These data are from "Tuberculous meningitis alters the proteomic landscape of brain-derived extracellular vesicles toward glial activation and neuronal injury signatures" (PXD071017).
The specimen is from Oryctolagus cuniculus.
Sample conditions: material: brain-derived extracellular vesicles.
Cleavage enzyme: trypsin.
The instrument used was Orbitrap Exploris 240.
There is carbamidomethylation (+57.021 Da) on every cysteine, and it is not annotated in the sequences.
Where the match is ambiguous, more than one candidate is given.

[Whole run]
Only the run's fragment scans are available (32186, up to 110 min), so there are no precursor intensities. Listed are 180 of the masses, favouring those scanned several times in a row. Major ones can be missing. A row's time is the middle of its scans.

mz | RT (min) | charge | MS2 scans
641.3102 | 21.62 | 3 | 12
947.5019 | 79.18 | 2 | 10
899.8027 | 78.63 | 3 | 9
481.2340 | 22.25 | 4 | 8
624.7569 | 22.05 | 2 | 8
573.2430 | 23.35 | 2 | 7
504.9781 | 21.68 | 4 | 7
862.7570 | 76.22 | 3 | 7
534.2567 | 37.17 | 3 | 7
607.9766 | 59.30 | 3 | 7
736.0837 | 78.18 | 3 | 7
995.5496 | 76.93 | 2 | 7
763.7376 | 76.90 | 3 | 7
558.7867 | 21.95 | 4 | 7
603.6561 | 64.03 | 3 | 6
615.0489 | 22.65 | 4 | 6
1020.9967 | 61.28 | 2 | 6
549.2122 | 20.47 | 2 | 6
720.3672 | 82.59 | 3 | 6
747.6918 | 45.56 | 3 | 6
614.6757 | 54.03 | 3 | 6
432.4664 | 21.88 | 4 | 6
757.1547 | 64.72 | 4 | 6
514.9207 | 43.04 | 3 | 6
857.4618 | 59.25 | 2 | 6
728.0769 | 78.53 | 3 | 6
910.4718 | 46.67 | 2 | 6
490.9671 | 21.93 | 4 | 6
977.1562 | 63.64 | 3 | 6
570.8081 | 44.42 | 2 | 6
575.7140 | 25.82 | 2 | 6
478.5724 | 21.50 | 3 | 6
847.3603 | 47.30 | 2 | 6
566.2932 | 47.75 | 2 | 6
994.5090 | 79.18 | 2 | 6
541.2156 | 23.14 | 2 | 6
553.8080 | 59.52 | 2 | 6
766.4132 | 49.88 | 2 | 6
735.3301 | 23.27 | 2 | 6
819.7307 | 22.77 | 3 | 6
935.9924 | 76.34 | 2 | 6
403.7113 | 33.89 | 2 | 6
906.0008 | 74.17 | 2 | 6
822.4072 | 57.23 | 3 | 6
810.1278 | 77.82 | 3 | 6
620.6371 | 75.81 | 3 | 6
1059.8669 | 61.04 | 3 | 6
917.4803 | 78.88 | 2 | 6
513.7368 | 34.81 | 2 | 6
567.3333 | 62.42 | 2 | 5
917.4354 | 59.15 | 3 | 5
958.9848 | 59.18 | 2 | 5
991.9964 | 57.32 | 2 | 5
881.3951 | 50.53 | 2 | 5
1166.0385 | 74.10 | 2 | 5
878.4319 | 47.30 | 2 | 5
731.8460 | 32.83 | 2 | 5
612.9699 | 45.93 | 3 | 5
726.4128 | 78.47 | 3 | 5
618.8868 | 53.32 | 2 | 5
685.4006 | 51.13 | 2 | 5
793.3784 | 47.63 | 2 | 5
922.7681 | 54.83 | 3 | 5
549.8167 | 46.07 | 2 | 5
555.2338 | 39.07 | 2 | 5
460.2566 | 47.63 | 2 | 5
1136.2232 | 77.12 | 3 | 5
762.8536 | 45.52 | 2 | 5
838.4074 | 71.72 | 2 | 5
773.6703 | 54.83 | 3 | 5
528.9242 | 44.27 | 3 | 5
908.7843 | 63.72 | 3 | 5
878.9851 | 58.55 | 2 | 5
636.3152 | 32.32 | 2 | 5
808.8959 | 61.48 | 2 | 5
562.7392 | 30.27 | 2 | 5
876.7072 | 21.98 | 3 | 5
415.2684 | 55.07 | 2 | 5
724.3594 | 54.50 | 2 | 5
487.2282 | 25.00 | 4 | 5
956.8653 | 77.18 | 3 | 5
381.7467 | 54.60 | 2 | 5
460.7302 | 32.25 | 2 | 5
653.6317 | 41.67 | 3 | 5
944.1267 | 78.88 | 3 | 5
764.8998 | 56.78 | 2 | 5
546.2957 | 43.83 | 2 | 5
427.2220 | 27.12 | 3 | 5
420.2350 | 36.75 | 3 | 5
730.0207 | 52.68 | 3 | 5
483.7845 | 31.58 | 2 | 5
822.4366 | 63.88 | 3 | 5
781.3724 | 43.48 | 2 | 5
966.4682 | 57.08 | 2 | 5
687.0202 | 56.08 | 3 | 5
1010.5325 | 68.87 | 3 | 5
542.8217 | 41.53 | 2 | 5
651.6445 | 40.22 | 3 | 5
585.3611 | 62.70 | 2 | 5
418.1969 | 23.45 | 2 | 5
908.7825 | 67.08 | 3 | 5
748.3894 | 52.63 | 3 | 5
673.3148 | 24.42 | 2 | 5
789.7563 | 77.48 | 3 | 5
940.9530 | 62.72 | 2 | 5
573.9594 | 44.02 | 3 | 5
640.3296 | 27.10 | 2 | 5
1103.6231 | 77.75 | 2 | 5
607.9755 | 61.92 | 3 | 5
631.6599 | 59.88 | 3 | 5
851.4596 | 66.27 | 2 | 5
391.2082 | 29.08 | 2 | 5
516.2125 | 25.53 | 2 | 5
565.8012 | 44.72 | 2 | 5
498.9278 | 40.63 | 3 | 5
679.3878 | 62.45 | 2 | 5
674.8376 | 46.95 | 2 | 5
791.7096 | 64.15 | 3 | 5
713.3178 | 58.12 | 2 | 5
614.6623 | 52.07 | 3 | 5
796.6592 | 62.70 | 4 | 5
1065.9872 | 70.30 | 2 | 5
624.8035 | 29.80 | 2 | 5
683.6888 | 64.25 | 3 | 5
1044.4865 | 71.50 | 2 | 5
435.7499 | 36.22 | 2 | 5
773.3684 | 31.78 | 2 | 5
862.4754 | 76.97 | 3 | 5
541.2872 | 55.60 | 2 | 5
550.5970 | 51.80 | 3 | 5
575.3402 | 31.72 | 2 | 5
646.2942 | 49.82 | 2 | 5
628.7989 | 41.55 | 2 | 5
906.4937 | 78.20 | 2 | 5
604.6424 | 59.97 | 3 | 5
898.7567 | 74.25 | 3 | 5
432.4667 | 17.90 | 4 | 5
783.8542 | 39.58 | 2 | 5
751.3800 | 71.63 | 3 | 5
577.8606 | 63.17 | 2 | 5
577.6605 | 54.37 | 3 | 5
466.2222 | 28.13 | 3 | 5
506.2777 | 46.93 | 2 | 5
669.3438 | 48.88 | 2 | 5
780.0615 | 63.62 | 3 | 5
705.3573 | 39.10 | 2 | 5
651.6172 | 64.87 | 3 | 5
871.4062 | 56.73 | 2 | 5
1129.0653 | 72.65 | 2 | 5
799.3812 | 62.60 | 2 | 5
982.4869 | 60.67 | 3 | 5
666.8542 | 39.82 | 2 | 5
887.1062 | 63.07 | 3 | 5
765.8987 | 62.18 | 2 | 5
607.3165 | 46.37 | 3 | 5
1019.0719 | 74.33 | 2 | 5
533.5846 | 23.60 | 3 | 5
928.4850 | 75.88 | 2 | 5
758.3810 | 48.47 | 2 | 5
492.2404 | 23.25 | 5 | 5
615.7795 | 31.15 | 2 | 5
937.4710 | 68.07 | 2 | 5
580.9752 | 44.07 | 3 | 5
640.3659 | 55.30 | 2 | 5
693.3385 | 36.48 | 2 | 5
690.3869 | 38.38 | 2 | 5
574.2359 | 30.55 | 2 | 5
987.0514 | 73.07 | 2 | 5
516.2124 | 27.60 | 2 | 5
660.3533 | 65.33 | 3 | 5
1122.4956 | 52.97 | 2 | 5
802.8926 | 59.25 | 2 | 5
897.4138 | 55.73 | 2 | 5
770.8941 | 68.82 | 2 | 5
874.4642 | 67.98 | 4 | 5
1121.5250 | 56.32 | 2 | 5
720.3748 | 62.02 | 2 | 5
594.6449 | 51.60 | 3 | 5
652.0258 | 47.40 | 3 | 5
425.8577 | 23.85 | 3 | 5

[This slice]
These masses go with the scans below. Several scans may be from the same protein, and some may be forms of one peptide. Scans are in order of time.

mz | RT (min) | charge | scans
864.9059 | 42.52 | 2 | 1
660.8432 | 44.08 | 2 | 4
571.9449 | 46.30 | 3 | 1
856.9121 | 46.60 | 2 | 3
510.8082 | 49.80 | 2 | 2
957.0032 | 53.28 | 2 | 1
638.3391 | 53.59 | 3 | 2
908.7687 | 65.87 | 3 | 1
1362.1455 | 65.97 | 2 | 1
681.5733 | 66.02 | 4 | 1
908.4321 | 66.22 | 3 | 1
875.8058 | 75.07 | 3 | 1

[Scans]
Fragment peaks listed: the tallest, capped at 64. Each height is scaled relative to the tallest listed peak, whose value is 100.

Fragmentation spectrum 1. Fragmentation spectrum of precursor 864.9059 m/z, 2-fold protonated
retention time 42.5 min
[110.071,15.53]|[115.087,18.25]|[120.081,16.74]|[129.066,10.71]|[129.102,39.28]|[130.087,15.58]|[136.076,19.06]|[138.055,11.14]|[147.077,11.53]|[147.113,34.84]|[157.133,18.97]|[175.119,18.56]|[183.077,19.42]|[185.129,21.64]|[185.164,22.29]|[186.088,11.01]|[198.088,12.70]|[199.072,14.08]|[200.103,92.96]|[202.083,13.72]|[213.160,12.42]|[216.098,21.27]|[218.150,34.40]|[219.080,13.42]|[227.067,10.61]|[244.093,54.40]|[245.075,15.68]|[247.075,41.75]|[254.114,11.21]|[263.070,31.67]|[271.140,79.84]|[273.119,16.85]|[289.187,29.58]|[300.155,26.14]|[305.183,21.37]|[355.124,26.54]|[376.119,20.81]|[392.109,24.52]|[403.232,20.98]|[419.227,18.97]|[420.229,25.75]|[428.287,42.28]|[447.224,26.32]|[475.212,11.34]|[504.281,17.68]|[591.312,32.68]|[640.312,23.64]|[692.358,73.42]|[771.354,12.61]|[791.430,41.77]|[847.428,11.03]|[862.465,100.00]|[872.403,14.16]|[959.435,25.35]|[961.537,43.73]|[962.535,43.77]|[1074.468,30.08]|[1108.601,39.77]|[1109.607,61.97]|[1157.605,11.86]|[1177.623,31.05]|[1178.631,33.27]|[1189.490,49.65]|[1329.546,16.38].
Likeliest peptide: M[+15.9949]DETQFVAVTSTNAAK
Match probability: 0.99
From: Amidohydrolase-related domain-containing protein (G1TVI6)
Annotated peaks:
[110.071,15.53] = ?|[115.087,18.25] = ?|[120.081,16.74] = imm F|[129.066,10.71] = ?|[129.102,39.28] = y1-H2O|[130.087,15.58] = y1-NH3|[136.076,19.06] = ?|[138.055,11.14] = ?|[147.077,11.53] = ?|[147.113,34.84] = y1|[157.133,18.97] = ?|[175.119,18.56] = ?|[183.077,19.42] = ?|[185.129,21.64] = ?|[185.164,22.29] = ?|[186.088,11.01] = ?|[198.088,12.70] = ?|[199.072,14.08] = b2-CH4SO|[200.103,92.96] = ?|[202.083,13.72] = ?|[213.160,12.42] = ?|[216.098,21.27] = ?|[218.150,34.40] = y2|[219.080,13.42] = ?|[227.067,10.61] = ?|[244.093,54.40] = ?|[245.075,15.68] = ?|[247.075,41.75] = ?|[254.114,11.21] = ?|[263.070,31.67] = b2|[271.140,79.84] = ?|[273.119,16.85] = ?|[289.187,29.58] = y3|[300.155,26.14] = ?|[305.183,21.37] = ?|[355.124,26.54] = ?|[376.119,20.81] = ?|[392.109,24.52] = b3|[403.232,20.98] = y4|[419.227,18.97] = ?|[420.229,25.75] = ?|[428.287,42.28] = ?|[447.224,26.32] = ?|[475.212,11.34] = ?|[504.281,17.68] = y5|[591.312,32.68] = y6|[640.312,23.64] = ?|[692.358,73.42] = y7|[771.354,12.61] = ?|[791.430,41.77] = y8|[847.428,11.03] = ?|[862.465,100.00] = y9|[872.403,14.16] = ?|[959.435,25.35] = ?|[961.537,43.73] = y10|[962.535,43.77] = y10 iso1|[1074.468,30.08] = ?|[1108.601,39.77] = y11|[1109.607,61.97] = ?|[1157.605,11.86] = ?|[1177.623,31.05] = ?|[1178.631,33.27] = ?|[1189.490,49.65] = ?|[1329.546,16.38] = ?.

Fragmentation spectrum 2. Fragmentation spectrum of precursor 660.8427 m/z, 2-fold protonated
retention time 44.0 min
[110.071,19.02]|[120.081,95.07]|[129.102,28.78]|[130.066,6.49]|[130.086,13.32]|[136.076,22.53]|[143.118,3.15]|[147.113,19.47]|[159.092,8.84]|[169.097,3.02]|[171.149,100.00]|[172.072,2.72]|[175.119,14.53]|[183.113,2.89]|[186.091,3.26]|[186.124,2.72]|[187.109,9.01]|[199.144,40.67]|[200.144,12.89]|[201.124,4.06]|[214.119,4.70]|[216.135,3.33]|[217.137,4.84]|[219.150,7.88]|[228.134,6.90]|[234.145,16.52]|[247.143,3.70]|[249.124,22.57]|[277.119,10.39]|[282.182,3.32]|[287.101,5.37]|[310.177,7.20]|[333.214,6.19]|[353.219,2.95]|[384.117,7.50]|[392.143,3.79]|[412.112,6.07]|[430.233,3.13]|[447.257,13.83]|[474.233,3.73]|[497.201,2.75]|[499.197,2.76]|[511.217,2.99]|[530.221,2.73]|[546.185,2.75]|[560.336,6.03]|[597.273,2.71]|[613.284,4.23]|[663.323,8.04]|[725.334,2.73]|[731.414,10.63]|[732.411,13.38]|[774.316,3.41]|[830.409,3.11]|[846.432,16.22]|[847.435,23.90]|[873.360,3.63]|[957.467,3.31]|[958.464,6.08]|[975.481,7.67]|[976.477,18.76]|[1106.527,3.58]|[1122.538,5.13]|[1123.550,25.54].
Likeliest peptide: VVFEDGNLNVSK
Match probability: 0.99
From: Amidohydrolase-related domain-containing protein (G1TVI6)
Annotated peaks:
[110.071,19.02] = ?|[120.081,95.07] = imm F|[129.102,28.78] = y1-H2O|[130.066,6.49] = ?|[130.086,13.32] = y1-NH3|[136.076,22.53] = ?|[143.118,3.15] = ?|[147.113,19.47] = y1|[159.092,8.84] = ?|[169.097,3.02] = internal VS-H2O|[171.149,100.00] = a2|[172.072,2.72] = internal GN|[175.119,14.53] = ?|[183.113,2.89] = ?|[186.091,3.26] = ?|[186.124,2.72] = internal NV-CO|[187.109,9.01] = internal VS|[199.144,40.67] = b2|[200.144,12.89] = ?|[201.124,4.06] = ?|[214.119,4.70] = internal NV|[216.135,3.33] = y2-H2O|[217.137,4.84] = ?|[219.150,7.88] = internal VF-CO|[228.134,6.90] = internal NL|[234.145,16.52] = y2|[247.143,3.70] = internal VF|[249.124,22.57] = internal FE-CO|[277.119,10.39] = internal FE|[282.182,3.32] = ?|[287.101,5.37] = internal DGN|[310.177,7.20] = ?|[333.214,6.19] = y3|[353.219,2.95] = ?|[384.117,7.50] = ?|[392.143,3.79] = internal FED|[412.112,6.07] = ?|[430.233,3.13] = y4-NH3|[447.257,13.83] = y4|[474.233,3.73] = ?|[497.201,2.75] = ?|[499.197,2.76] = ?|[511.217,2.99] = ?|[530.221,2.73] = ?|[546.185,2.75] = ?|[560.336,6.03] = y5|[597.273,2.71] = ?|[613.284,4.23] = ?|[663.323,8.04] = ?|[725.334,2.73] = ?|[731.414,10.63] = ?|[732.411,13.38] = ?|[774.316,3.41] = ?|[830.409,3.11] = ?|[846.432,16.22] = y8|[847.435,23.90] = ?|[873.360,3.63] = ?|[957.467,3.31] = y9-H2O|[958.464,6.08] = ?|[975.481,7.67] = y9|[976.477,18.76] = ?|[1106.527,3.58] = ?|[1122.538,5.13] = y10|[1123.550,25.54] = ?.

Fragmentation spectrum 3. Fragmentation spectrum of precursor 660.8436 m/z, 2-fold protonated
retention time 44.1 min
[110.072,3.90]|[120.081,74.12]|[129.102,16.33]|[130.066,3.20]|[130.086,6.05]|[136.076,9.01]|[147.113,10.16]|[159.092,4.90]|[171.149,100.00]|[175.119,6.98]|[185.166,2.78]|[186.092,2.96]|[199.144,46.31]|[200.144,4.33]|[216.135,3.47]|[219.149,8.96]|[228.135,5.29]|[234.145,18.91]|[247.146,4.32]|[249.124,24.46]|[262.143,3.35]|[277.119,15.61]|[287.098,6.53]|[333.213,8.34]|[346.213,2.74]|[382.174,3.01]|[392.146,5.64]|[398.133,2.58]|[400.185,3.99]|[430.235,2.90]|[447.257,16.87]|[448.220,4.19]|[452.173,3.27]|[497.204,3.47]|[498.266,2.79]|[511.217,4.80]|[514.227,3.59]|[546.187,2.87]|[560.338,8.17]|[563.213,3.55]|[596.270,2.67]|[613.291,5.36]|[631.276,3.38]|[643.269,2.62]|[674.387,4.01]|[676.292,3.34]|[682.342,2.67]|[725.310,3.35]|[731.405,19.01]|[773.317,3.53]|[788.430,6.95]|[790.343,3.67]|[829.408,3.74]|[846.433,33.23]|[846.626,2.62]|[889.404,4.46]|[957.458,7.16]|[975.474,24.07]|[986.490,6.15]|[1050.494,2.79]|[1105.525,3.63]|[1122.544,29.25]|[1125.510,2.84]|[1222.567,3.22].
Same precursor as scan 2 and at about the same time. Recurring here: scan 2's y1, y2, y3, y4, y5, y8, y9 and y10.
Likeliest peptide: VVFEDGNLNVSK
Match probability: 0.99
From: Amidohydrolase-related domain-containing protein (G1TVI6)
Annotated peaks:
[110.072,3.90] = ?|[120.081,74.12] = imm F|[129.102,16.33] = y1-H2O|[130.066,3.20] = ?|[130.086,6.05] = y1-NH3|[136.076,9.01] = ?|[147.113,10.16] = y1|[159.092,4.90] = ?|[171.149,100.00] = a2|[175.119,6.98] = ?|[185.166,2.78] = ?|[186.092,2.96] = ?|[199.144,46.31] = b2|[200.144,4.33] = ?|[216.135,3.47] = y2-H2O|[219.149,8.96] = internal VF-CO|[228.135,5.29] = internal NL|[234.145,18.91] = y2|[247.146,4.32] = internal VF|[249.124,24.46] = internal FE-CO|[262.143,3.35] = ?|[277.119,15.61] = internal FE|[287.098,6.53] = internal DGN|[333.213,8.34] = y3|[346.213,2.74] = b3|[382.174,3.01] = ?|[392.146,5.64] = internal FED|[398.133,2.58] = ?|[400.185,3.99] = internal DGNL|[430.235,2.90] = y4-NH3|[447.257,16.87] = y4|[448.220,4.19] = ?|[452.173,3.27] = ?|[497.204,3.47] = ?|[498.266,2.79] = ?|[511.217,4.80] = ?|[514.227,3.59] = ?|[546.187,2.87] = ?|[560.338,8.17] = y5|[563.213,3.55] = ?|[596.270,2.67] = ?|[613.291,5.36] = ?|[631.276,3.38] = ?|[643.269,2.62] = ?|[674.387,4.01] = y6|[676.292,3.34] = ?|[682.342,2.67] = ?|[725.310,3.35] = ?|[731.405,19.01] = y7|[773.317,3.53] = ?|[788.430,6.95] = ?|[790.343,3.67] = ?|[829.408,3.74] = y8-NH3|[846.433,33.23] = y8|[846.626,2.62] = ?|[889.404,4.46] = ?|[957.458,7.16] = y9-H2O|[975.474,24.07] = y9|[986.490,6.15] = ?|[1050.494,2.79] = ?|[1105.525,3.63] = y10-NH3|[1122.544,29.25] = y10|[1125.510,2.84] = ?|[1222.567,3.22] = ?.

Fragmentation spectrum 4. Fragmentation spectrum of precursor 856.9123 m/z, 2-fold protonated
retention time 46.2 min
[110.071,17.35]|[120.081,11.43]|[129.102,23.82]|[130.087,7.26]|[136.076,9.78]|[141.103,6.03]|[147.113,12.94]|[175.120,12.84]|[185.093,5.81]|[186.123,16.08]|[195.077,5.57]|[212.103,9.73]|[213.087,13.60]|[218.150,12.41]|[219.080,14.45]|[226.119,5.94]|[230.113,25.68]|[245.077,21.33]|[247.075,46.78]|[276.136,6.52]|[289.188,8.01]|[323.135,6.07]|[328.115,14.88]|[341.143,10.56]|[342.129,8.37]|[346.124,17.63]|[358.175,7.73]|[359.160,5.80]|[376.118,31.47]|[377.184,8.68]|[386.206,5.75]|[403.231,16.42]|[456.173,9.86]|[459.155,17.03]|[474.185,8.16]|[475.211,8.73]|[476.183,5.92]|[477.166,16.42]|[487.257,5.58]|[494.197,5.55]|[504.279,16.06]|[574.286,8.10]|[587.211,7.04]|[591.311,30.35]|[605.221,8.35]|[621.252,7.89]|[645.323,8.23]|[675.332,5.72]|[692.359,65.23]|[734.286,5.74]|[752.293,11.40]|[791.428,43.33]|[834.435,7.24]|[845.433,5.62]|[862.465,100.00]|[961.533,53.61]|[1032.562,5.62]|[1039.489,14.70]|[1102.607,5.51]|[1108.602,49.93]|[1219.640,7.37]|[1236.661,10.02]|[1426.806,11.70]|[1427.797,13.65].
Compared with scan 1, this peptide measures about 15.99 Da lighter. Recurring here: scan 1's y4, y5, y6, y7, y8, y9, y10 and y11. Moved by the same mass: scan 1's b3 to 376.118.
Likeliest peptide: MDETQFVAVTSTNAAK
Match probability: 0.99
From: Amidohydrolase-related domain-containing protein (G1TVI6)
Annotated peaks:
[110.071,17.35] = ?|[120.081,11.43] = imm F|[129.102,23.82] = y1-H2O|[130.087,7.26] = y1-NH3|[136.076,9.78] = ?|[141.103,6.03] = ?|[147.113,12.94] = y1|[175.120,12.84] = ?|[185.093,5.81] = ?|[186.123,16.08] = ?|[195.077,5.57] = ?|[212.103,9.73] = internal TQ-H2O|[213.087,13.60] = ?|[218.150,12.41] = y2|[219.080,14.45] = a2|[226.119,5.94] = ?|[230.113,25.68] = internal TQ|[245.077,21.33] = internal DE|[247.075,46.78] = b2|[276.136,6.52] = internal QF|[289.188,8.01] = y3|[323.135,6.07] = ?|[328.115,14.88] = internal DET-H2O|[341.143,10.56] = ?|[342.129,8.37] = ?|[346.124,17.63] = internal DET|[358.175,7.73] = internal TNAA|[359.160,5.80] = ?|[376.118,31.47] = b3|[377.184,8.68] = internal TQF|[386.206,5.75] = y4-NH3|[403.231,16.42] = y4|[456.173,9.86] = ?|[459.155,17.03] = b4-H2O|[474.185,8.16] = internal DETQ|[475.211,8.73] = ?|[476.183,5.92] = ?|[477.166,16.42] = b4|[487.257,5.58] = y5-NH3|[494.197,5.55] = ?|[504.279,16.06] = y5|[574.286,8.10] = y6-NH3|[587.211,7.04] = b5-H2O|[591.311,30.35] = y6|[605.221,8.35] = b5|[621.252,7.89] = ?|[645.323,8.23] = ?|[675.332,5.72] = y7-NH3|[692.359,65.23] = y7|[734.286,5.74] = b6-H2O|[752.293,11.40] = b6|[791.428,43.33] = y8|[834.435,7.24] = ?|[845.433,5.62] = y9-NH3|[862.465,100.00] = y9|[961.533,53.61] = y10|[1032.562,5.62] = ?|[1039.489,14.70] = ?|[1102.607,5.51] = ?|[1108.602,49.93] = y11|[1219.640,7.37] = y12-NH3|[1236.661,10.02] = y12|[1426.806,11.70] = ?|[1427.797,13.65] = ?.

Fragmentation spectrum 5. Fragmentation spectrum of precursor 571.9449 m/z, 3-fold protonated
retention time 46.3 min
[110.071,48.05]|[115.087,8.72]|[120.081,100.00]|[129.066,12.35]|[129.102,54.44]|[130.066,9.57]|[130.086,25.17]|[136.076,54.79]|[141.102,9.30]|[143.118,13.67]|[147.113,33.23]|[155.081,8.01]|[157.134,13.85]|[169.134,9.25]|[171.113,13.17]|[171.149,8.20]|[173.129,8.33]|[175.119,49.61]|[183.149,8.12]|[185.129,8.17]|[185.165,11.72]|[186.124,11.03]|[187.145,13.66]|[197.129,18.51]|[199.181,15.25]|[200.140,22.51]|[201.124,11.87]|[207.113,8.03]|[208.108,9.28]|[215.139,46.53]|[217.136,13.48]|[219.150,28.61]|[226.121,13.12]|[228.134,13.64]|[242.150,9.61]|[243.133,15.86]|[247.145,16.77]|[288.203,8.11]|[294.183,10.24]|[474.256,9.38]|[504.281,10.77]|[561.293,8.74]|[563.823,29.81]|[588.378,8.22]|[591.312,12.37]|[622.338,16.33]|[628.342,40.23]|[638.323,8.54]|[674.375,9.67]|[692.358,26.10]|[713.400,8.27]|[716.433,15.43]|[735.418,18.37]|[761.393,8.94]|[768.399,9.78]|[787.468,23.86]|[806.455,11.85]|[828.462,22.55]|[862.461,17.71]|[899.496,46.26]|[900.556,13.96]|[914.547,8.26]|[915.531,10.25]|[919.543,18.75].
Likeliest peptide: MDETQFVAVTSTNAAK with an M+1 precursor
Match probability: 0.90
From: Amidohydrolase-related domain-containing protein (G1TVI6)
Annotated peaks:
[110.071,48.05] = ?|[115.087,8.72] = ?|[120.081,100.00] = imm F|[129.066,12.35] = ?|[129.102,54.44] = y1-H2O|[130.066,9.57] = ?|[130.086,25.17] = y1-NH3|[136.076,54.79] = ?|[141.102,9.30] = ?|[143.118,13.67] = ?|[147.113,33.23] = y1|[155.081,8.01] = ?|[157.134,13.85] = ?|[169.134,9.25] = ?|[171.113,13.17] = ?|[171.149,8.20] = ?|[173.129,8.33] = ?|[175.119,49.61] = ?|[183.149,8.12] = ?|[185.129,8.17] = ?|[185.165,11.72] = ?|[186.124,11.03] = ?|[187.145,13.66] = ?|[197.129,18.51] = ?|[199.181,15.25] = ?|[200.140,22.51] = y2-H2O|[201.124,11.87] = y2-NH3|[207.113,8.03] = ?|[208.108,9.28] = ?|[215.139,46.53] = ?|[217.136,13.48] = ?|[219.150,28.61] = ?|[226.121,13.12] = ?|[228.134,13.64] = ?|[242.150,9.61] = ?|[243.133,15.86] = ?|[247.145,16.77] = ?|[288.203,8.11] = ?|[294.183,10.24] = ?|[474.256,9.38] = ?|[504.281,10.77] = y5|[561.293,8.74] = ?|[563.823,29.81] = ?|[588.378,8.22] = ?|[591.312,12.37] = y6|[622.338,16.33] = ?|[628.342,40.23] = ?|[638.323,8.54] = ?|[674.375,9.67] = ?|[692.358,26.10] = y7|[713.400,8.27] = ?|[716.433,15.43] = ?|[735.418,18.37] = ?|[761.393,8.94] = ?|[768.399,9.78] = ?|[787.468,23.86] = ?|[806.455,11.85] = ?|[828.462,22.55] = ?|[862.461,17.71] = y9|[899.496,46.26] = ?|[900.556,13.96] = ?|[914.547,8.26] = ?|[915.531,10.25] = ?|[919.543,18.75] = ?.

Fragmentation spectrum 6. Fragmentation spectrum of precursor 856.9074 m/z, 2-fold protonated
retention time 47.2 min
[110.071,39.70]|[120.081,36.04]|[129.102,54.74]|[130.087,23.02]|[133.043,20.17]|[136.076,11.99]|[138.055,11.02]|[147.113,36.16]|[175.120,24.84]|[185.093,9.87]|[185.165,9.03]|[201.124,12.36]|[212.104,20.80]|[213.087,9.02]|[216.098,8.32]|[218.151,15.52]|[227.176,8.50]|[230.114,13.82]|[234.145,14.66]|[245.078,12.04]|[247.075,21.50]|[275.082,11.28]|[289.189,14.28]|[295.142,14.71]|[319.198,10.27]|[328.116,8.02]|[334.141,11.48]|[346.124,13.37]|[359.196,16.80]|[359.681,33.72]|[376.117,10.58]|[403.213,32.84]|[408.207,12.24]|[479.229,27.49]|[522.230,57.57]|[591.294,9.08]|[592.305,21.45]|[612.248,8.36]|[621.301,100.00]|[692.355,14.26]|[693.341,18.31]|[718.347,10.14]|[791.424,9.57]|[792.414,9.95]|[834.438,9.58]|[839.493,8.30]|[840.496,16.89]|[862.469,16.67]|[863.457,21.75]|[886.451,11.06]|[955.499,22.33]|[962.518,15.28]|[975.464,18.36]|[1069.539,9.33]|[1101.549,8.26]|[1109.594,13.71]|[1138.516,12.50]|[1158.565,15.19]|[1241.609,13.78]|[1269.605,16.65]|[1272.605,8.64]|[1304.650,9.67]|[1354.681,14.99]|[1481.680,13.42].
The same precursor as scan 4. Recurring here: scan 4's b2, b3, y1, y2, y3, y7, y8 and y9.
Likeliest peptide: MDETQFVAVTSTNAAK
Match probability: 0.99
From: Amidohydrolase-related domain-containing protein (G1TVI6)
Annotated peaks:
[110.071,39.70] = ?|[120.081,36.04] = imm F|[129.102,54.74] = y1-H2O|[130.087,23.02] = y1-NH3|[133.043,20.17] = ?|[136.076,11.99] = ?|[138.055,11.02] = ?|[147.113,36.16] = y1|[175.120,24.84] = ?|[185.093,9.87] = ?|[185.165,9.03] = ?|[201.124,12.36] = y2-NH3|[212.104,20.80] = ?|[213.087,9.02] = ?|[216.098,8.32] = ?|[218.151,15.52] = y2|[227.176,8.50] = ?|[230.114,13.82] = ?|[234.145,14.66] = ?|[245.078,12.04] = ?|[247.075,21.50] = b2|[275.082,11.28] = ?|[289.189,14.28] = y3|[295.142,14.71] = ?|[319.198,10.27] = ?|[328.116,8.02] = ?|[334.141,11.48] = ?|[346.124,13.37] = ?|[359.196,16.80] = ?|[359.681,33.72] = ?|[376.117,10.58] = b3|[403.213,32.84] = ?|[408.207,12.24] = ?|[479.229,27.49] = ?|[522.230,57.57] = ?|[591.294,9.08] = ?|[592.305,21.45] = ?|[612.248,8.36] = ?|[621.301,100.00] = ?|[692.355,14.26] = y7|[693.341,18.31] = ?|[718.347,10.14] = ?|[791.424,9.57] = y8|[792.414,9.95] = ?|[834.438,9.58] = ?|[839.493,8.30] = ?|[840.496,16.89] = ?|[862.469,16.67] = y9|[863.457,21.75] = ?|[886.451,11.06] = ?|[955.499,22.33] = ?|[962.518,15.28] = ?|[975.464,18.36] = ?|[1069.539,9.33] = ?|[1101.549,8.26] = ?|[1109.594,13.71] = ?|[1138.516,12.50] = ?|[1158.565,15.19] = ?|[1241.609,13.78] = ?|[1269.605,16.65] = ?|[1272.605,8.64] = ?|[1304.650,9.67] = ?|[1354.681,14.99] = ?|[1481.680,13.42] = ?.

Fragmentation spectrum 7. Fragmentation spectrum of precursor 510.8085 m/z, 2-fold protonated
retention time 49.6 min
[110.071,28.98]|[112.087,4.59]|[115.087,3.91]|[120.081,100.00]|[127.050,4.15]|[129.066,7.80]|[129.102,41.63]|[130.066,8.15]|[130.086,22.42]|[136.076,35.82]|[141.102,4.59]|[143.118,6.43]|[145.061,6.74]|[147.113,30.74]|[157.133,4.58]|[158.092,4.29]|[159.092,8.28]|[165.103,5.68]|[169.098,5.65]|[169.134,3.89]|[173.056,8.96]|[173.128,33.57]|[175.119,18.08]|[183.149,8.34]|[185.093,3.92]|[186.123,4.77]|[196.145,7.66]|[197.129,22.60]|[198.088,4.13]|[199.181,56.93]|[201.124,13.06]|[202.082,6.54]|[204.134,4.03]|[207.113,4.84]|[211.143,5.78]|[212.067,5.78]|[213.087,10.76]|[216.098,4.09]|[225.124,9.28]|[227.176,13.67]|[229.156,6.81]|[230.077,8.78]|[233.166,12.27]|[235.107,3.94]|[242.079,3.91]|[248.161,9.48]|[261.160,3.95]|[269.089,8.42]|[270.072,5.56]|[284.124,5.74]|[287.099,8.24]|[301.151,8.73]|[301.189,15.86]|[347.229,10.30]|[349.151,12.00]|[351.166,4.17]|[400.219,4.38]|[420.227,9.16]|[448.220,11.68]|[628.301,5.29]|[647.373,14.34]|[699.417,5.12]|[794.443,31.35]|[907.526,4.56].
Likeliest peptide: LLFSNVVTK
Match probability: 0.99
From: Bifunctional purine biosynthesis protein ATIC (ATIC, U3KMZ3)
Annotated peaks:
[110.071,28.98] = ?|[112.087,4.59] = ?|[115.087,3.91] = ?|[120.081,100.00] = imm F|[127.050,4.15] = ?|[129.066,7.80] = ?|[129.102,41.63] = y1-H2O|[130.066,8.15] = ?|[130.086,22.42] = y1-NH3|[136.076,35.82] = ?|[141.102,4.59] = ?|[143.118,6.43] = ?|[145.061,6.74] = ?|[147.113,30.74] = y1|[157.133,4.58] = ?|[158.092,4.29] = ?|[159.092,8.28] = ?|[165.103,5.68] = ?|[169.098,5.65] = ?|[169.134,3.89] = ?|[173.056,8.96] = ?|[173.128,33.57] = ?|[175.119,18.08] = ?|[183.149,8.34] = ?|[185.093,3.92] = ?|[186.123,4.77] = ?|[196.145,7.66] = ?|[197.129,22.60] = ?|[198.088,4.13] = ?|[199.181,56.93] = a2|[201.124,13.06] = ?|[202.082,6.54] = ?|[204.134,4.03] = ?|[207.113,4.84] = ?|[211.143,5.78] = ?|[212.067,5.78] = ?|[213.087,10.76] = ?|[216.098,4.09] = ?|[225.124,9.28] = ?|[227.176,13.67] = b2|[229.156,6.81] = ?|[230.077,8.78] = ?|[233.166,12.27] = ?|[235.107,3.94] = ?|[242.079,3.91] = ?|[248.161,9.48] = y2|[261.160,3.95] = ?|[269.089,8.42] = ?|[270.072,5.56] = ?|[284.124,5.74] = ?|[287.099,8.24] = ?|[301.151,8.73] = internal SNV|[301.189,15.86] = ?|[347.229,10.30] = y3|[349.151,12.00] = internal FSN|[351.166,4.17] = ?|[400.219,4.38] = internal SNVV|[420.227,9.16] = ?|[448.220,11.68] = internal FSNV|[628.301,5.29] = ?|[647.373,14.34] = y6|[699.417,5.12] = ?|[794.443,31.35] = y7|[907.526,4.56] = y8.

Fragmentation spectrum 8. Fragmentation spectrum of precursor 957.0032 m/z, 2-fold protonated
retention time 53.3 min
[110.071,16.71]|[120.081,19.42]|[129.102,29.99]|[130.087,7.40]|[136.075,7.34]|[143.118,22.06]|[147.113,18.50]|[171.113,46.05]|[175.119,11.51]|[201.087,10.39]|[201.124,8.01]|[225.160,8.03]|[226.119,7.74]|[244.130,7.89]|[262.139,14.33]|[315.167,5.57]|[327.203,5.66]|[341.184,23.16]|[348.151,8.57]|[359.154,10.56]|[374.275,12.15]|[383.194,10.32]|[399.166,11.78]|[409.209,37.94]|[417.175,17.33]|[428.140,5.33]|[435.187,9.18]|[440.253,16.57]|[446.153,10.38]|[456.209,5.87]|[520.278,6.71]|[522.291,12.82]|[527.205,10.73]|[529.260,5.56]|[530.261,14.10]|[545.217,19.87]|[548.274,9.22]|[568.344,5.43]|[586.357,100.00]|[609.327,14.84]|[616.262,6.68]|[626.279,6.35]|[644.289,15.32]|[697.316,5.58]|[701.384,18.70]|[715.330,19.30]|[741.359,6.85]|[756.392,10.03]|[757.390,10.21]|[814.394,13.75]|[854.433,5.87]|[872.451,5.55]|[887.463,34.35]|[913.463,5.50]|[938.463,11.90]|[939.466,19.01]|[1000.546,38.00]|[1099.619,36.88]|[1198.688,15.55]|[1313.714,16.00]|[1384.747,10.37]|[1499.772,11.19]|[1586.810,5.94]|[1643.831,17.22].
Likeliest peptide: VAVGSDADVVIWDPDKVK
Match probability: 0.99
From: Amidohydrolase-related domain-containing protein (G1TVI6)
Annotated peaks:
[110.071,16.71] = ?|[120.081,19.42] = ?|[129.102,29.99] = y1-H2O|[130.087,7.40] = y1-NH3|[136.075,7.34] = ?|[143.118,22.06] = a2|[147.113,18.50] = y1|[171.113,46.05] = b2|[175.119,11.51] = ?|[201.087,10.39] = ?|[201.124,8.01] = ?|[225.160,8.03] = ?|[226.119,7.74] = ?|[244.130,7.89] = internal DK|[262.139,14.33] = ?|[315.167,5.57] = internal AVGS|[327.203,5.66] = b4|[341.184,23.16] = internal PDK|[348.151,8.57] = ?|[359.154,10.56] = internal VGSD|[374.275,12.15] = y3|[383.194,10.32] = ?|[399.166,11.78] = internal WDP|[409.209,37.94] = ?|[417.175,17.33] = ?|[428.140,5.33] = ?|[435.187,9.18] = ?|[440.253,16.57] = internal PDKV|[446.153,10.38] = ?|[456.209,5.87] = internal DPDK|[520.278,6.71] = ?|[522.291,12.82] = ?|[527.205,10.73] = ?|[529.260,5.56] = b6|[530.261,14.10] = ?|[545.217,19.87] = ?|[548.274,9.22] = ?|[568.344,5.43] = y5-H2O|[586.357,100.00] = y5|[609.327,14.84] = ?|[616.262,6.68] = ?|[626.279,6.35] = ?|[644.289,15.32] = ?|[697.316,5.58] = b8-H2O|[701.384,18.70] = y6|[715.330,19.30] = b8|[741.359,6.85] = ?|[756.392,10.03] = ?|[757.390,10.21] = ?|[814.394,13.75] = b9|[854.433,5.87] = ?|[872.451,5.55] = ?|[887.463,34.35] = y7|[913.463,5.50] = b10|[938.463,11.90] = ?|[939.466,19.01] = ?|[1000.546,38.00] = y8|[1099.619,36.88] = y9|[1198.688,15.55] = y10|[1313.714,16.00] = y11|[1384.747,10.37] = y12|[1499.772,11.19] = y13|[1586.810,5.94] = y14|[1643.831,17.22] = y15.

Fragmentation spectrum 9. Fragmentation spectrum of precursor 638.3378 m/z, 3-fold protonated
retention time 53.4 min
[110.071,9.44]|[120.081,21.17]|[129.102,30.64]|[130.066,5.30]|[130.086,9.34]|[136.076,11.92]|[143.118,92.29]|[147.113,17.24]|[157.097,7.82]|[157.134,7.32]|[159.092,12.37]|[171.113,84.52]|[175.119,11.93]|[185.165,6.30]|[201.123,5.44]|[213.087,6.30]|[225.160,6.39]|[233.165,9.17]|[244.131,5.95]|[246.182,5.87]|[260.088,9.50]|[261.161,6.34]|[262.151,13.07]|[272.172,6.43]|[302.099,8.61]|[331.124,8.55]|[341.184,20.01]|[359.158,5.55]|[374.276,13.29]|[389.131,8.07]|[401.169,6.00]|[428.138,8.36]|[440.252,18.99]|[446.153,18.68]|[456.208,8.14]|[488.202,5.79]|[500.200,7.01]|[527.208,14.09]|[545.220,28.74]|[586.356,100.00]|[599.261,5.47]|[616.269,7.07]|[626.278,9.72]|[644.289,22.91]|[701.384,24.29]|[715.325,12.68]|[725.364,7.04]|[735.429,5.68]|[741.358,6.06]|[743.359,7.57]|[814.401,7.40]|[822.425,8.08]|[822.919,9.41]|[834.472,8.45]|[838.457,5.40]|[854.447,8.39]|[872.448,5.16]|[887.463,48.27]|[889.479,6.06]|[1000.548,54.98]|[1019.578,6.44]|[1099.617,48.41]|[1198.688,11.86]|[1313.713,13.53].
Same neutral mass as scan 8, in a different charge state and at about the same time. Shared peaks include scan 8's y3, y5, y6, y7, y8, y9, y10 and y11.
Likeliest peptide: VAVGSDADVVIWDPDKVK
Match probability: 0.99
From: Amidohydrolase-related domain-containing protein (G1TVI6)
Annotated peaks:
[110.071,9.44] = ?|[120.081,21.17] = ?|[129.102,30.64] = y1-H2O|[130.066,5.30] = ?|[130.086,9.34] = y1-NH3|[136.076,11.92] = ?|[143.118,92.29] = a2|[147.113,17.24] = y1|[157.097,7.82] = internal VG|[157.134,7.32] = ?|[159.092,12.37] = imm W|[171.113,84.52] = b2|[175.119,11.93] = ?|[185.165,6.30] = ?|[201.123,5.44] = ?|[213.087,6.30] = internal DP|[225.160,6.39] = ?|[233.165,9.17] = ?|[244.131,5.95] = internal DK|[246.182,5.87] = y2|[260.088,9.50] = internal GSD|[261.161,6.34] = ?|[262.151,13.07] = ?|[272.172,6.43] = ?|[302.099,8.61] = internal DAD|[331.124,8.55] = internal GSDA|[341.184,20.01] = internal PDK|[359.158,5.55] = internal VGSD|[374.276,13.29] = y3|[389.131,8.07] = internal SDAD|[401.169,6.00] = internal DADV|[428.138,8.36] = ?|[440.252,18.99] = internal PDKV|[446.153,18.68] = ?|[456.208,8.14] = internal DPDK|[488.202,5.79] = ?|[500.200,7.01] = ?|[527.208,14.09] = ?|[545.220,28.74] = ?|[586.356,100.00] = y5|[599.261,5.47] = ?|[616.269,7.07] = ?|[626.278,9.72] = ?|[644.289,22.91] = ?|[701.384,24.29] = y6|[715.325,12.68] = b8|[725.364,7.04] = ?|[735.429,5.68] = ?|[741.358,6.06] = ?|[743.359,7.57] = ?|[814.401,7.40] = b9|[822.425,8.08] = y15^2|[822.919,9.41] = ?|[834.472,8.45] = ?|[838.457,5.40] = ?|[854.447,8.39] = ?|[872.448,5.16] = ?|[887.463,48.27] = y7|[889.479,6.06] = ?|[1000.548,54.98] = y8|[1019.578,6.44] = ?|[1099.617,48.41] = y9|[1198.688,11.86] = y10|[1313.713,13.53] = y11.

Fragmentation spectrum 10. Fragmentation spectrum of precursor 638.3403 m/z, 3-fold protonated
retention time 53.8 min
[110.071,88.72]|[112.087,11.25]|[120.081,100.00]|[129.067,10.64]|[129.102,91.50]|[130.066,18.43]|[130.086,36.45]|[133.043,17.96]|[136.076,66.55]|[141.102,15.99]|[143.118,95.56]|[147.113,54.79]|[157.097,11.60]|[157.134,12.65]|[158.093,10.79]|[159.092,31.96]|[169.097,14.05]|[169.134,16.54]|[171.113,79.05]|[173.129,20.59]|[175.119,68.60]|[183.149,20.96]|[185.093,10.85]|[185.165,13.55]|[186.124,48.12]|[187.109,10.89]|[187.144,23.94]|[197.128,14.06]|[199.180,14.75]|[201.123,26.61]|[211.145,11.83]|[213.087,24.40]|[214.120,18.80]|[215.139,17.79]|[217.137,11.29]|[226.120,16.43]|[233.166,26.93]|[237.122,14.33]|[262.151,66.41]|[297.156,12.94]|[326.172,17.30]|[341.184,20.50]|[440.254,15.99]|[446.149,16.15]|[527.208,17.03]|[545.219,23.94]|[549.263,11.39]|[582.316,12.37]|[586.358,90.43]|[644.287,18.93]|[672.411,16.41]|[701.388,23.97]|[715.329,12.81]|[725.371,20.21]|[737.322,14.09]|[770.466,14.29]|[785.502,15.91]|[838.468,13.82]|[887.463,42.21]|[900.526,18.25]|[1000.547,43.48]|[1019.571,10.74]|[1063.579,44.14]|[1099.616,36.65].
Same neutral mass as scan 8, at another charge and at about the same time. The peaks in common include scan 8's b2, b8, y1, y5, y6, y7, y8 and y9.
Likeliest peptide: VAVGSDADVVIWDPDKVK
Match probability: 0.90
From: Amidohydrolase-related domain-containing protein (G1TVI6)
Annotated peaks:
[110.071,88.72] = ?|[112.087,11.25] = ?|[120.081,100.00] = ?|[129.067,10.64] = ?|[129.102,91.50] = y1-H2O|[130.066,18.43] = ?|[130.086,36.45] = y1-NH3|[133.043,17.96] = ?|[136.076,66.55] = ?|[141.102,15.99] = ?|[143.118,95.56] = a2|[147.113,54.79] = y1|[157.097,11.60] = ?|[157.134,12.65] = ?|[158.093,10.79] = ?|[159.092,31.96] = imm W|[169.097,14.05] = ?|[169.134,16.54] = ?|[171.113,79.05] = b2|[173.129,20.59] = ?|[175.119,68.60] = ?|[183.149,20.96] = ?|[185.093,10.85] = ?|[185.165,13.55] = ?|[186.124,48.12] = ?|[187.109,10.89] = ?|[187.144,23.94] = ?|[197.128,14.06] = ?|[199.180,14.75] = ?|[201.123,26.61] = ?|[211.145,11.83] = ?|[213.087,24.40] = ?|[214.120,18.80] = ?|[215.139,17.79] = ?|[217.137,11.29] = ?|[226.120,16.43] = ?|[233.166,26.93] = ?|[237.122,14.33] = ?|[262.151,66.41] = ?|[297.156,12.94] = ?|[326.172,17.30] = ?|[341.184,20.50] = internal PDK|[440.254,15.99] = internal PDKV|[446.149,16.15] = ?|[527.208,17.03] = ?|[545.219,23.94] = ?|[549.263,11.39] = ?|[582.316,12.37] = ?|[586.358,90.43] = y5|[644.287,18.93] = ?|[672.411,16.41] = ?|[701.388,23.97] = y6|[715.329,12.81] = b8|[725.371,20.21] = ?|[737.322,14.09] = ?|[770.466,14.29] = ?|[785.502,15.91] = ?|[838.468,13.82] = ?|[887.463,42.21] = y7|[900.526,18.25] = ?|[1000.547,43.48] = y8|[1019.571,10.74] = ?|[1063.579,44.14] = ?|[1099.616,36.65] = y9.

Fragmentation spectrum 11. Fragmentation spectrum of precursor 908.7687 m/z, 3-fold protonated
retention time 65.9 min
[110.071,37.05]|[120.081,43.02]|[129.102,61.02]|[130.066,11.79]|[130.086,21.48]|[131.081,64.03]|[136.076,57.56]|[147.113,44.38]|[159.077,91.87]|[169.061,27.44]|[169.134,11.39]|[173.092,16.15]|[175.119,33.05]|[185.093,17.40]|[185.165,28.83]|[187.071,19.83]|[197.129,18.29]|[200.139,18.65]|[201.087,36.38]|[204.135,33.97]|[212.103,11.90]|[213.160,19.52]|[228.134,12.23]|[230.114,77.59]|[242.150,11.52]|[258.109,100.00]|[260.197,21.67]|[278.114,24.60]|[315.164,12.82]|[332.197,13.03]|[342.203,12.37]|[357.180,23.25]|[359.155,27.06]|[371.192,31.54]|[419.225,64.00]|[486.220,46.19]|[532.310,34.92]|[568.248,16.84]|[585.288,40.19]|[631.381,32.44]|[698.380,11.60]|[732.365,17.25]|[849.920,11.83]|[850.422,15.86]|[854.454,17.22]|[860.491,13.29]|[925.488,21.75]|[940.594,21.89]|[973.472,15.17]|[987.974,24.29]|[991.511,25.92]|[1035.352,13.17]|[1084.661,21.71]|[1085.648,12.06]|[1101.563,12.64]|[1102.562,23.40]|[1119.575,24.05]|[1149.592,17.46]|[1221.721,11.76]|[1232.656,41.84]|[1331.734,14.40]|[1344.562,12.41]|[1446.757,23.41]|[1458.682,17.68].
Likeliest peptide: SAAEYNIFEGMECHGSPLVVISQGK with an M+1 precursor
Match probability: 0.95
From: Amidohydrolase-related domain-containing protein (G1TVI6)
Annotated peaks:
[110.071,37.05] = imm H|[120.081,43.02] = imm F|[129.102,61.02] = y1-H2O|[130.066,11.79] = ?|[130.086,21.48] = y1-NH3|[131.081,64.03] = a2|[136.076,57.56] = imm Y|[147.113,44.38] = y1|[159.077,91.87] = b2|[169.061,27.44] = internal EG-H2O|[169.134,11.39] = ?|[173.092,16.15] = internal AE-CO|[175.119,33.05] = ?|[185.093,17.40] = internal SP|[185.165,28.83] = internal LV-CO|[187.071,19.83] = internal EG|[197.129,18.29] = ?|[200.139,18.65] = internal NI-CO|[201.087,36.38] = internal AE|[204.135,33.97] = y2|[212.103,11.90] = b3-H2O|[213.160,19.52] = internal LV|[228.134,12.23] = internal NI|[230.114,77.59] = b3|[242.150,11.52] = ?|[258.109,100.00] = ?|[260.197,21.67] = ?|[278.114,24.60] = internal YN|[315.164,12.82] = y3-NH3|[332.197,13.03] = y3|[342.203,12.37] = ?|[357.180,23.25] = ?|[359.155,27.06] = b4|[371.192,31.54] = ?|[419.225,64.00] = y4|[486.220,46.19] = ?|[532.310,34.92] = y5|[568.248,16.84] = ?|[585.288,40.19] = ?|[631.381,32.44] = y6|[698.380,11.60] = ?|[732.365,17.25] = ?|[849.920,11.83] = y16^2|[850.422,15.86] = y16^2 iso1|[854.454,17.22] = ?|[860.491,13.29] = ?|[925.488,21.75] = ?|[940.594,21.89] = y9|[973.472,15.17] = ?|[987.974,24.29] = y18^2|[991.511,25.92] = ?|[1035.352,13.17] = ?|[1084.661,21.71] = ?|[1085.648,12.06] = ?|[1101.563,12.64] = ?|[1102.562,23.40] = ?|[1119.575,24.05] = ?|[1149.592,17.46] = ?|[1221.721,11.76] = ?|[1232.656,41.84] = ?|[1331.734,14.40] = ?|[1344.562,12.41] = ?|[1446.757,23.41] = ?|[1458.682,17.68] = ?.

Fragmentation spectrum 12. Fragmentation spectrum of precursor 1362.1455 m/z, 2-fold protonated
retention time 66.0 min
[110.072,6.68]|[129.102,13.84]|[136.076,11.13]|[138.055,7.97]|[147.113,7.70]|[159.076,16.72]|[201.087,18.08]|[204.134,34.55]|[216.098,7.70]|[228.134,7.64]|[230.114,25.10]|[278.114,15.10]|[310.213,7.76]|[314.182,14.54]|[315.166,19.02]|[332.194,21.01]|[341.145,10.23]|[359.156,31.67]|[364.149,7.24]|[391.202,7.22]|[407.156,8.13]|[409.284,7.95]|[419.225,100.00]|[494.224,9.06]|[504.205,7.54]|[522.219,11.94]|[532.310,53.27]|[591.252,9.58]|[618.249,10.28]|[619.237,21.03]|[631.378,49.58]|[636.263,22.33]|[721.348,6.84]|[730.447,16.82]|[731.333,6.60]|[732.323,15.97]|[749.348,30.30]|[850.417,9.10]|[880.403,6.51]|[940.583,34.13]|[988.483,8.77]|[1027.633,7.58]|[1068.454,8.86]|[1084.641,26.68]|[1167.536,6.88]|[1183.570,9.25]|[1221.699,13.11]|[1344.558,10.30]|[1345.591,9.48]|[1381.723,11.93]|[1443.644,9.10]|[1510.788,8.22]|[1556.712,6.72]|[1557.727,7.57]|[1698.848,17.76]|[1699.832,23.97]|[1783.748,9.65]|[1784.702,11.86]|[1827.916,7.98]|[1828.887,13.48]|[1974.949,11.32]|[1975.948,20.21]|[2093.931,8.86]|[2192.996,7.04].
Likeliest peptide: SAAEYNIFEGMECHGSPLVVISQGK
Match probability: 0.99
From: Amidohydrolase-related domain-containing protein (G1TVI6)
Annotated peaks:
[110.072,6.68] = imm H|[129.102,13.84] = y1-H2O|[136.076,11.13] = imm Y|[138.055,7.97] = ?|[147.113,7.70] = y1|[159.076,16.72] = b2|[201.087,18.08] = internal AE|[204.134,34.55] = y2|[216.098,7.70] = internal SQ|[228.134,7.64] = internal NI|[230.114,25.10] = b3|[278.114,15.10] = internal YN|[310.213,7.76] = internal PLV|[314.182,14.54] = y3-H2O|[315.166,19.02] = y3-NH3|[332.194,21.01] = y3|[341.145,10.23] = b4-H2O|[359.156,31.67] = b4|[364.149,7.24] = internal AEY|[391.202,7.22] = ?|[407.156,8.13] = internal EYN|[409.284,7.95] = internal PLVV|[419.225,100.00] = y4|[494.224,9.06] = a5|[504.205,7.54] = b5-H2O|[522.219,11.94] = b5|[532.310,53.27] = y5|[591.252,9.58] = ?|[618.249,10.28] = b6-H2O|[619.237,21.03] = b6-NH3|[631.378,49.58] = y6|[636.263,22.33] = b6|[721.348,6.84] = a7|[730.447,16.82] = y7|[731.333,6.60] = b7-H2O|[732.323,15.97] = b7-NH3|[749.348,30.30] = b7|[850.417,9.10] = ?|[880.403,6.51] = ?|[940.583,34.13] = y9|[988.483,8.77] = ?|[1027.633,7.58] = ?|[1068.454,8.86] = ?|[1084.641,26.68] = y11|[1167.536,6.88] = ?|[1183.570,9.25] = ?|[1221.699,13.11] = y12|[1344.558,10.30] = ?|[1345.591,9.48] = ?|[1381.723,11.93] = y13|[1443.644,9.10] = ?|[1510.788,8.22] = ?|[1556.712,6.72] = ?|[1557.727,7.57] = ?|[1698.848,17.76] = ?|[1699.832,23.97] = ?|[1783.748,9.65] = ?|[1784.702,11.86] = ?|[1827.916,7.98] = ?|[1828.887,13.48] = ?|[1974.949,11.32] = y18|[1975.948,20.21] = y18 iso1|[2093.931,8.86] = ?|[2192.996,7.04] = ?.

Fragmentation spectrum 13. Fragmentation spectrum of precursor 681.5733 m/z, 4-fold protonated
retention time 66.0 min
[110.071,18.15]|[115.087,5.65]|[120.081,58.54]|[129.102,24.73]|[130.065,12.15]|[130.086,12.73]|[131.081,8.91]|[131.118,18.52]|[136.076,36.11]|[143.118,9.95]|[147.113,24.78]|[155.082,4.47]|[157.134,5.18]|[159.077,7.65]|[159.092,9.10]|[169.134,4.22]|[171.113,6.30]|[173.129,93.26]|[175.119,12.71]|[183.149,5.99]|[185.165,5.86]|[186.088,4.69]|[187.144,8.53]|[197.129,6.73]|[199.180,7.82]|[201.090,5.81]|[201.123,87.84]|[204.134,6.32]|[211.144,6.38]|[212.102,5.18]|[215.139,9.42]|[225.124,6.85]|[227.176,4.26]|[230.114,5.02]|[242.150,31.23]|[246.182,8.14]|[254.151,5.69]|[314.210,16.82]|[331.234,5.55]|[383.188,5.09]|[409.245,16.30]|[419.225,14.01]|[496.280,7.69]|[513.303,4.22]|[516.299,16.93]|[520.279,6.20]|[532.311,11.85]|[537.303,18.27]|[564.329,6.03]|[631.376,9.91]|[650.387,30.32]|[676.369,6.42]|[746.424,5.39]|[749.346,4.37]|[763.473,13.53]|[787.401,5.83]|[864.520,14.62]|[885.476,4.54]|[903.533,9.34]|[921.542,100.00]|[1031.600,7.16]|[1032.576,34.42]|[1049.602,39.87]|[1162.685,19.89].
The same neutral mass as scan 12, at another charge and at about the same time. The peaks in common include that scan's b2, b3, b7, y1, y2, y4, y5 and y6.
Likeliest peptide: SAAEYNIFEGMECHGSPLVVISQGK
Match probability: 0.90
From: Amidohydrolase-related domain-containing protein (G1TVI6)
Annotated peaks:
[110.071,18.15] = imm H|[115.087,5.65] = ?|[120.081,58.54] = imm F|[129.102,24.73] = y1-H2O|[130.065,12.15] = ?|[130.086,12.73] = y1-NH3|[131.081,8.91] = a2|[131.118,18.52] = ?|[136.076,36.11] = imm Y|[143.118,9.95] = ?|[147.113,24.78] = y1|[155.082,4.47] = ?|[157.134,5.18] = ?|[159.077,7.65] = b2|[159.092,9.10] = ?|[169.134,4.22] = ?|[171.113,6.30] = ?|[173.129,93.26] = ?|[175.119,12.71] = ?|[183.149,5.99] = ?|[185.165,5.86] = ?|[186.088,4.69] = ?|[187.144,8.53] = ?|[197.129,6.73] = ?|[199.180,7.82] = ?|[201.090,5.81] = ?|[201.123,87.84] = ?|[204.134,6.32] = y2|[211.144,6.38] = ?|[212.102,5.18] = b3-H2O|[215.139,9.42] = ?|[225.124,6.85] = ?|[227.176,4.26] = ?|[230.114,5.02] = b3|[242.150,31.23] = ?|[246.182,8.14] = ?|[254.151,5.69] = ?|[314.210,16.82] = ?|[331.234,5.55] = ?|[383.188,5.09] = ?|[409.245,16.30] = ?|[419.225,14.01] = y4|[496.280,7.69] = ?|[513.303,4.22] = ?|[516.299,16.93] = ?|[520.279,6.20] = ?|[532.311,11.85] = y5|[537.303,18.27] = ?|[564.329,6.03] = ?|[631.376,9.91] = y6|[650.387,30.32] = ?|[676.369,6.42] = ?|[746.424,5.39] = ?|[749.346,4.37] = b7|[763.473,13.53] = ?|[787.401,5.83] = ?|[864.520,14.62] = ?|[885.476,4.54] = ?|[903.533,9.34] = ?|[921.542,100.00] = ?|[1031.600,7.16] = ?|[1032.576,34.42] = ?|[1049.602,39.87] = ?|[1162.685,19.89] = ?.
Likely also present: SLLQGTILQYVK (2+), giving b2 201.123, y2 246.182, b3 314.210, y3 409.245, y4 537.303, y5 650.387, y6 763.473, y7 864.520, y8 921.542, y9 1049.602, y10 1162.685

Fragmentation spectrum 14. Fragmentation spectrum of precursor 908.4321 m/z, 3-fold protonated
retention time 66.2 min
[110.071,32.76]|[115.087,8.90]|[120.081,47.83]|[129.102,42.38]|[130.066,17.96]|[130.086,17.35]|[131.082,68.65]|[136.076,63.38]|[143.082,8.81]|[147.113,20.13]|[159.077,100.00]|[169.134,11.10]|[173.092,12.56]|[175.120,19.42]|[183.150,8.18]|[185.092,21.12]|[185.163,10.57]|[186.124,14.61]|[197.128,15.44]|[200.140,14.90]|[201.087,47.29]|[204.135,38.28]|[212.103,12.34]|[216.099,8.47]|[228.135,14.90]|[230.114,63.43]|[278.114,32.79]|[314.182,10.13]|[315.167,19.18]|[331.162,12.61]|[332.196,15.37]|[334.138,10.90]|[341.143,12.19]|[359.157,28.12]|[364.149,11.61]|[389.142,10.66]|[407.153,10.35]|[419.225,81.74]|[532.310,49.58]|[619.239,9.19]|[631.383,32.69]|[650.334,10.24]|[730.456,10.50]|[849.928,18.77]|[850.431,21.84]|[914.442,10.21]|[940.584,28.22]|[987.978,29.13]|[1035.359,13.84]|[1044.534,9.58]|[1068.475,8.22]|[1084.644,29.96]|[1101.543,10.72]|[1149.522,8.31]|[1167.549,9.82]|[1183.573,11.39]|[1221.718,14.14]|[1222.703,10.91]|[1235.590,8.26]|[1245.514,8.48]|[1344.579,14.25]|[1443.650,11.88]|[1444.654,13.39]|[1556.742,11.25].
The same neutral mass as scan 12, at another charge and at about the same time. Recurring here: scan 12's y2, y3, y4, y5, y6, y7, y9 and y11.
Likeliest peptide: SAAEYNIFEGMECHGSPLVVISQGK
Match probability: 0.99
From: Amidohydrolase-related domain-containing protein (G1TVI6)
Annotated peaks:
[110.071,32.76] = imm H|[115.087,8.90] = internal AA-CO|[120.081,47.83] = imm F|[129.102,42.38] = y1-H2O|[130.066,17.96] = ?|[130.086,17.35] = y1-NH3|[131.082,68.65] = a2|[136.076,63.38] = imm Y|[143.082,8.81] = internal AA|[147.113,20.13] = y1|[159.077,100.00] = b2|[169.134,11.10] = ?|[173.092,12.56] = internal AE-CO|[175.120,19.42] = ?|[183.150,8.18] = ?|[185.092,21.12] = internal SP|[185.163,10.57] = ?|[186.124,14.61] = y2-H2O|[197.128,15.44] = ?|[200.140,14.90] = internal NI-CO|[201.087,47.29] = internal AE|[204.135,38.28] = y2|[212.103,12.34] = b3-H2O|[216.099,8.47] = internal SQ|[228.135,14.90] = internal NI|[230.114,63.43] = b3|[278.114,32.79] = internal YN|[314.182,10.13] = y3-H2O|[315.167,19.18] = y3-NH3|[331.162,12.61] = a4|[332.196,15.37] = y3|[334.138,10.90] = internal FEG|[341.143,12.19] = b4-H2O|[359.157,28.12] = b4|[364.149,11.61] = internal AEY|[389.142,10.66] = ?|[407.153,10.35] = ?|[419.225,81.74] = y4|[532.310,49.58] = y5|[619.239,9.19] = b6-NH3|[631.383,32.69] = y6|[650.334,10.24] = ?|[730.456,10.50] = y7|[849.928,18.77] = y16^2|[850.431,21.84] = y16^2 iso1|[914.442,10.21] = y17^2|[940.584,28.22] = y9|[987.978,29.13] = y18^2|[1035.359,13.84] = ?|[1044.534,9.58] = ?|[1068.475,8.22] = ?|[1084.644,29.96] = y11|[1101.543,10.72] = y20^2|[1149.522,8.31] = ?|[1167.549,9.82] = ?|[1183.573,11.39] = ?|[1221.718,14.14] = ?|[1222.703,10.91] = ?|[1235.590,8.26] = ?|[1245.514,8.48] = ?|[1344.579,14.25] = ?|[1443.650,11.88] = ?|[1444.654,13.39] = ?|[1556.742,11.25] = ?.

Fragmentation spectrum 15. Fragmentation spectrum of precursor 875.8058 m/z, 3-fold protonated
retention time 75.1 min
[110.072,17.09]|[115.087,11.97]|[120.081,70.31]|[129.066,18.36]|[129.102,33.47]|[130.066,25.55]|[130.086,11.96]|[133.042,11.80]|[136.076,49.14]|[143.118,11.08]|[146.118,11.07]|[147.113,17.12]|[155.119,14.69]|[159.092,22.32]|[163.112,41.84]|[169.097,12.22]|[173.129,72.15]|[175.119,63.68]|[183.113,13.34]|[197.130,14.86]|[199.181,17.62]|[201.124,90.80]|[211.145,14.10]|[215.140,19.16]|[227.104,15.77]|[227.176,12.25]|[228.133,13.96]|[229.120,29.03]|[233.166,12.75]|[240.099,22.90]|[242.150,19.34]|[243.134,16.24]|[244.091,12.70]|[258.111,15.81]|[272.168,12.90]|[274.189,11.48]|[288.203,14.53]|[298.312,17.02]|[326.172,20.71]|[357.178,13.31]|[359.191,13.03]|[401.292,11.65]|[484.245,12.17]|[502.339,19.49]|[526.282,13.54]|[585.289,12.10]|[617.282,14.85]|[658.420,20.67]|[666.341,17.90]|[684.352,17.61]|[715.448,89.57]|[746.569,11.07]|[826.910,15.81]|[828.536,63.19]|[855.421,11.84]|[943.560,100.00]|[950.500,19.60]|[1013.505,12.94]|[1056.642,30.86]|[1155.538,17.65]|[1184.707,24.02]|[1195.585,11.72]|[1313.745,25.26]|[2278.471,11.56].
Likeliest peptide: TVASPEVTVEEAVEQIDIGGVTLLR
Match probability: 0.99
From: Bifunctional purine biosynthesis protein ATIC (ATIC, U3KMZ3)
Annotated peaks:
[110.072,17.09] = ?|[115.087,11.97] = ?|[120.081,70.31] = ?|[129.066,18.36] = ?|[129.102,33.47] = ?|[130.066,25.55] = ?|[130.086,11.96] = ?|[133.042,11.80] = ?|[136.076,49.14] = ?|[143.118,11.08] = ?|[146.118,11.07] = ?|[147.113,17.12] = ?|[155.119,14.69] = ?|[159.092,22.32] = ?|[163.112,41.84] = ?|[169.097,12.22] = ?|[173.129,72.15] = a2|[175.119,63.68] = y1|[183.113,13.34] = b2-H2O|[197.130,14.86] = internal TL-H2O|[199.181,17.62] = internal LL-CO|[201.124,90.80] = b2|[211.145,14.10] = ?|[215.140,19.16] = internal TL|[227.104,15.77] = internal PE|[227.176,12.25] = internal LL|[228.133,13.96] = internal IGG|[229.120,29.03] = internal EV|[233.166,12.75] = ?|[240.099,22.90] = internal EQ-H2O|[242.150,19.34] = internal QI|[243.134,16.24] = ?|[244.091,12.70] = ?|[258.111,15.81] = internal EQ|[272.168,12.90] = ?|[274.189,11.48] = ?|[288.203,14.53] = y2|[298.312,17.02] = ?|[326.172,20.71] = internal PEV|[357.178,13.31] = internal VEQ|[359.191,13.03] = b4|[401.292,11.65] = y3|[484.245,12.17] = ?|[502.339,19.49] = y4|[526.282,13.54] = ?|[585.289,12.10] = b6|[617.282,14.85] = ?|[658.420,20.67] = y6|[666.341,17.90] = b7-H2O|[684.352,17.61] = b7|[715.448,89.57] = y7|[746.569,11.07] = ?|[826.910,15.81] = ?|[828.536,63.19] = y8|[855.421,11.84] = ?|[943.560,100.00] = y9|[950.500,19.60] = ?|[1013.505,12.94] = b10|[1056.642,30.86] = y10|[1155.538,17.65] = ?|[1184.707,24.02] = y11|[1195.585,11.72] = b12-H2O|[1313.745,25.26] = y12|[2278.471,11.56] = ?.

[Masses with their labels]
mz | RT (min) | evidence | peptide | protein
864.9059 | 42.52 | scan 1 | M[+15.9949]DETQFVAVTSTNAAK | Amidohydrolase-related domain-containing protein (G1TVI6)
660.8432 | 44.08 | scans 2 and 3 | VVFEDGNLNVSK | Amidohydrolase-related domain-containing protein (G1TVI6)
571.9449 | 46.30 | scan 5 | MDETQFVAVTSTNAAK with an M+1 precursor | Amidohydrolase-related domain-containing protein (G1TVI6)
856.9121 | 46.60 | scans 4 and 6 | MDETQFVAVTSTNAAK | Amidohydrolase-related domain-containing protein (G1TVI6)
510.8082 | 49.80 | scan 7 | LLFSNVVTK | ATIC
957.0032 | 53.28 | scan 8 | VAVGSDADVVIWDPDKVK | Amidohydrolase-related domain-containing protein (G1TVI6)
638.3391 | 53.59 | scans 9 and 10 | VAVGSDADVVIWDPDKVK | Amidohydrolase-related domain-containing protein (G1TVI6)
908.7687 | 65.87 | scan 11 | SAAEYNIFEGMECHGSPLVVISQGK with an M+1 precursor | Amidohydrolase-related domain-containing protein (G1TVI6)
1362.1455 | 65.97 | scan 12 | SAAEYNIFEGMECHGSPLVVISQGK | Amidohydrolase-related domain-containing protein (G1TVI6)
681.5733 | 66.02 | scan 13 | SAAEYNIFEGMECHGSPLVVISQGK | Amidohydrolase-related domain-containing protein (G1TVI6)
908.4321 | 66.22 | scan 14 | SAAEYNIFEGMECHGSPLVVISQGK | Amidohydrolase-related domain-containing protein (G1TVI6)
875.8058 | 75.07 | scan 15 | TVASPEVTVEEAVEQIDIGGVTLLR | ATIC

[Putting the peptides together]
- Scans 1, 2, 3, 4, 5, 6, 8, 9, 10, 11, 12, 13 and 14: 4 peptides of Amidohydrolase-related domain-containing protein (G1TVI6). These scans cover residues 260-275, 286-303 and 312-348 of its 451 residues.
- Scans 7 and 15: 2 peptides of Bifunctional purine biosynthesis protein ATIC (ATIC, U3KMZ3). These scans cover residues 132-156 and 421-429 of its 615 residues.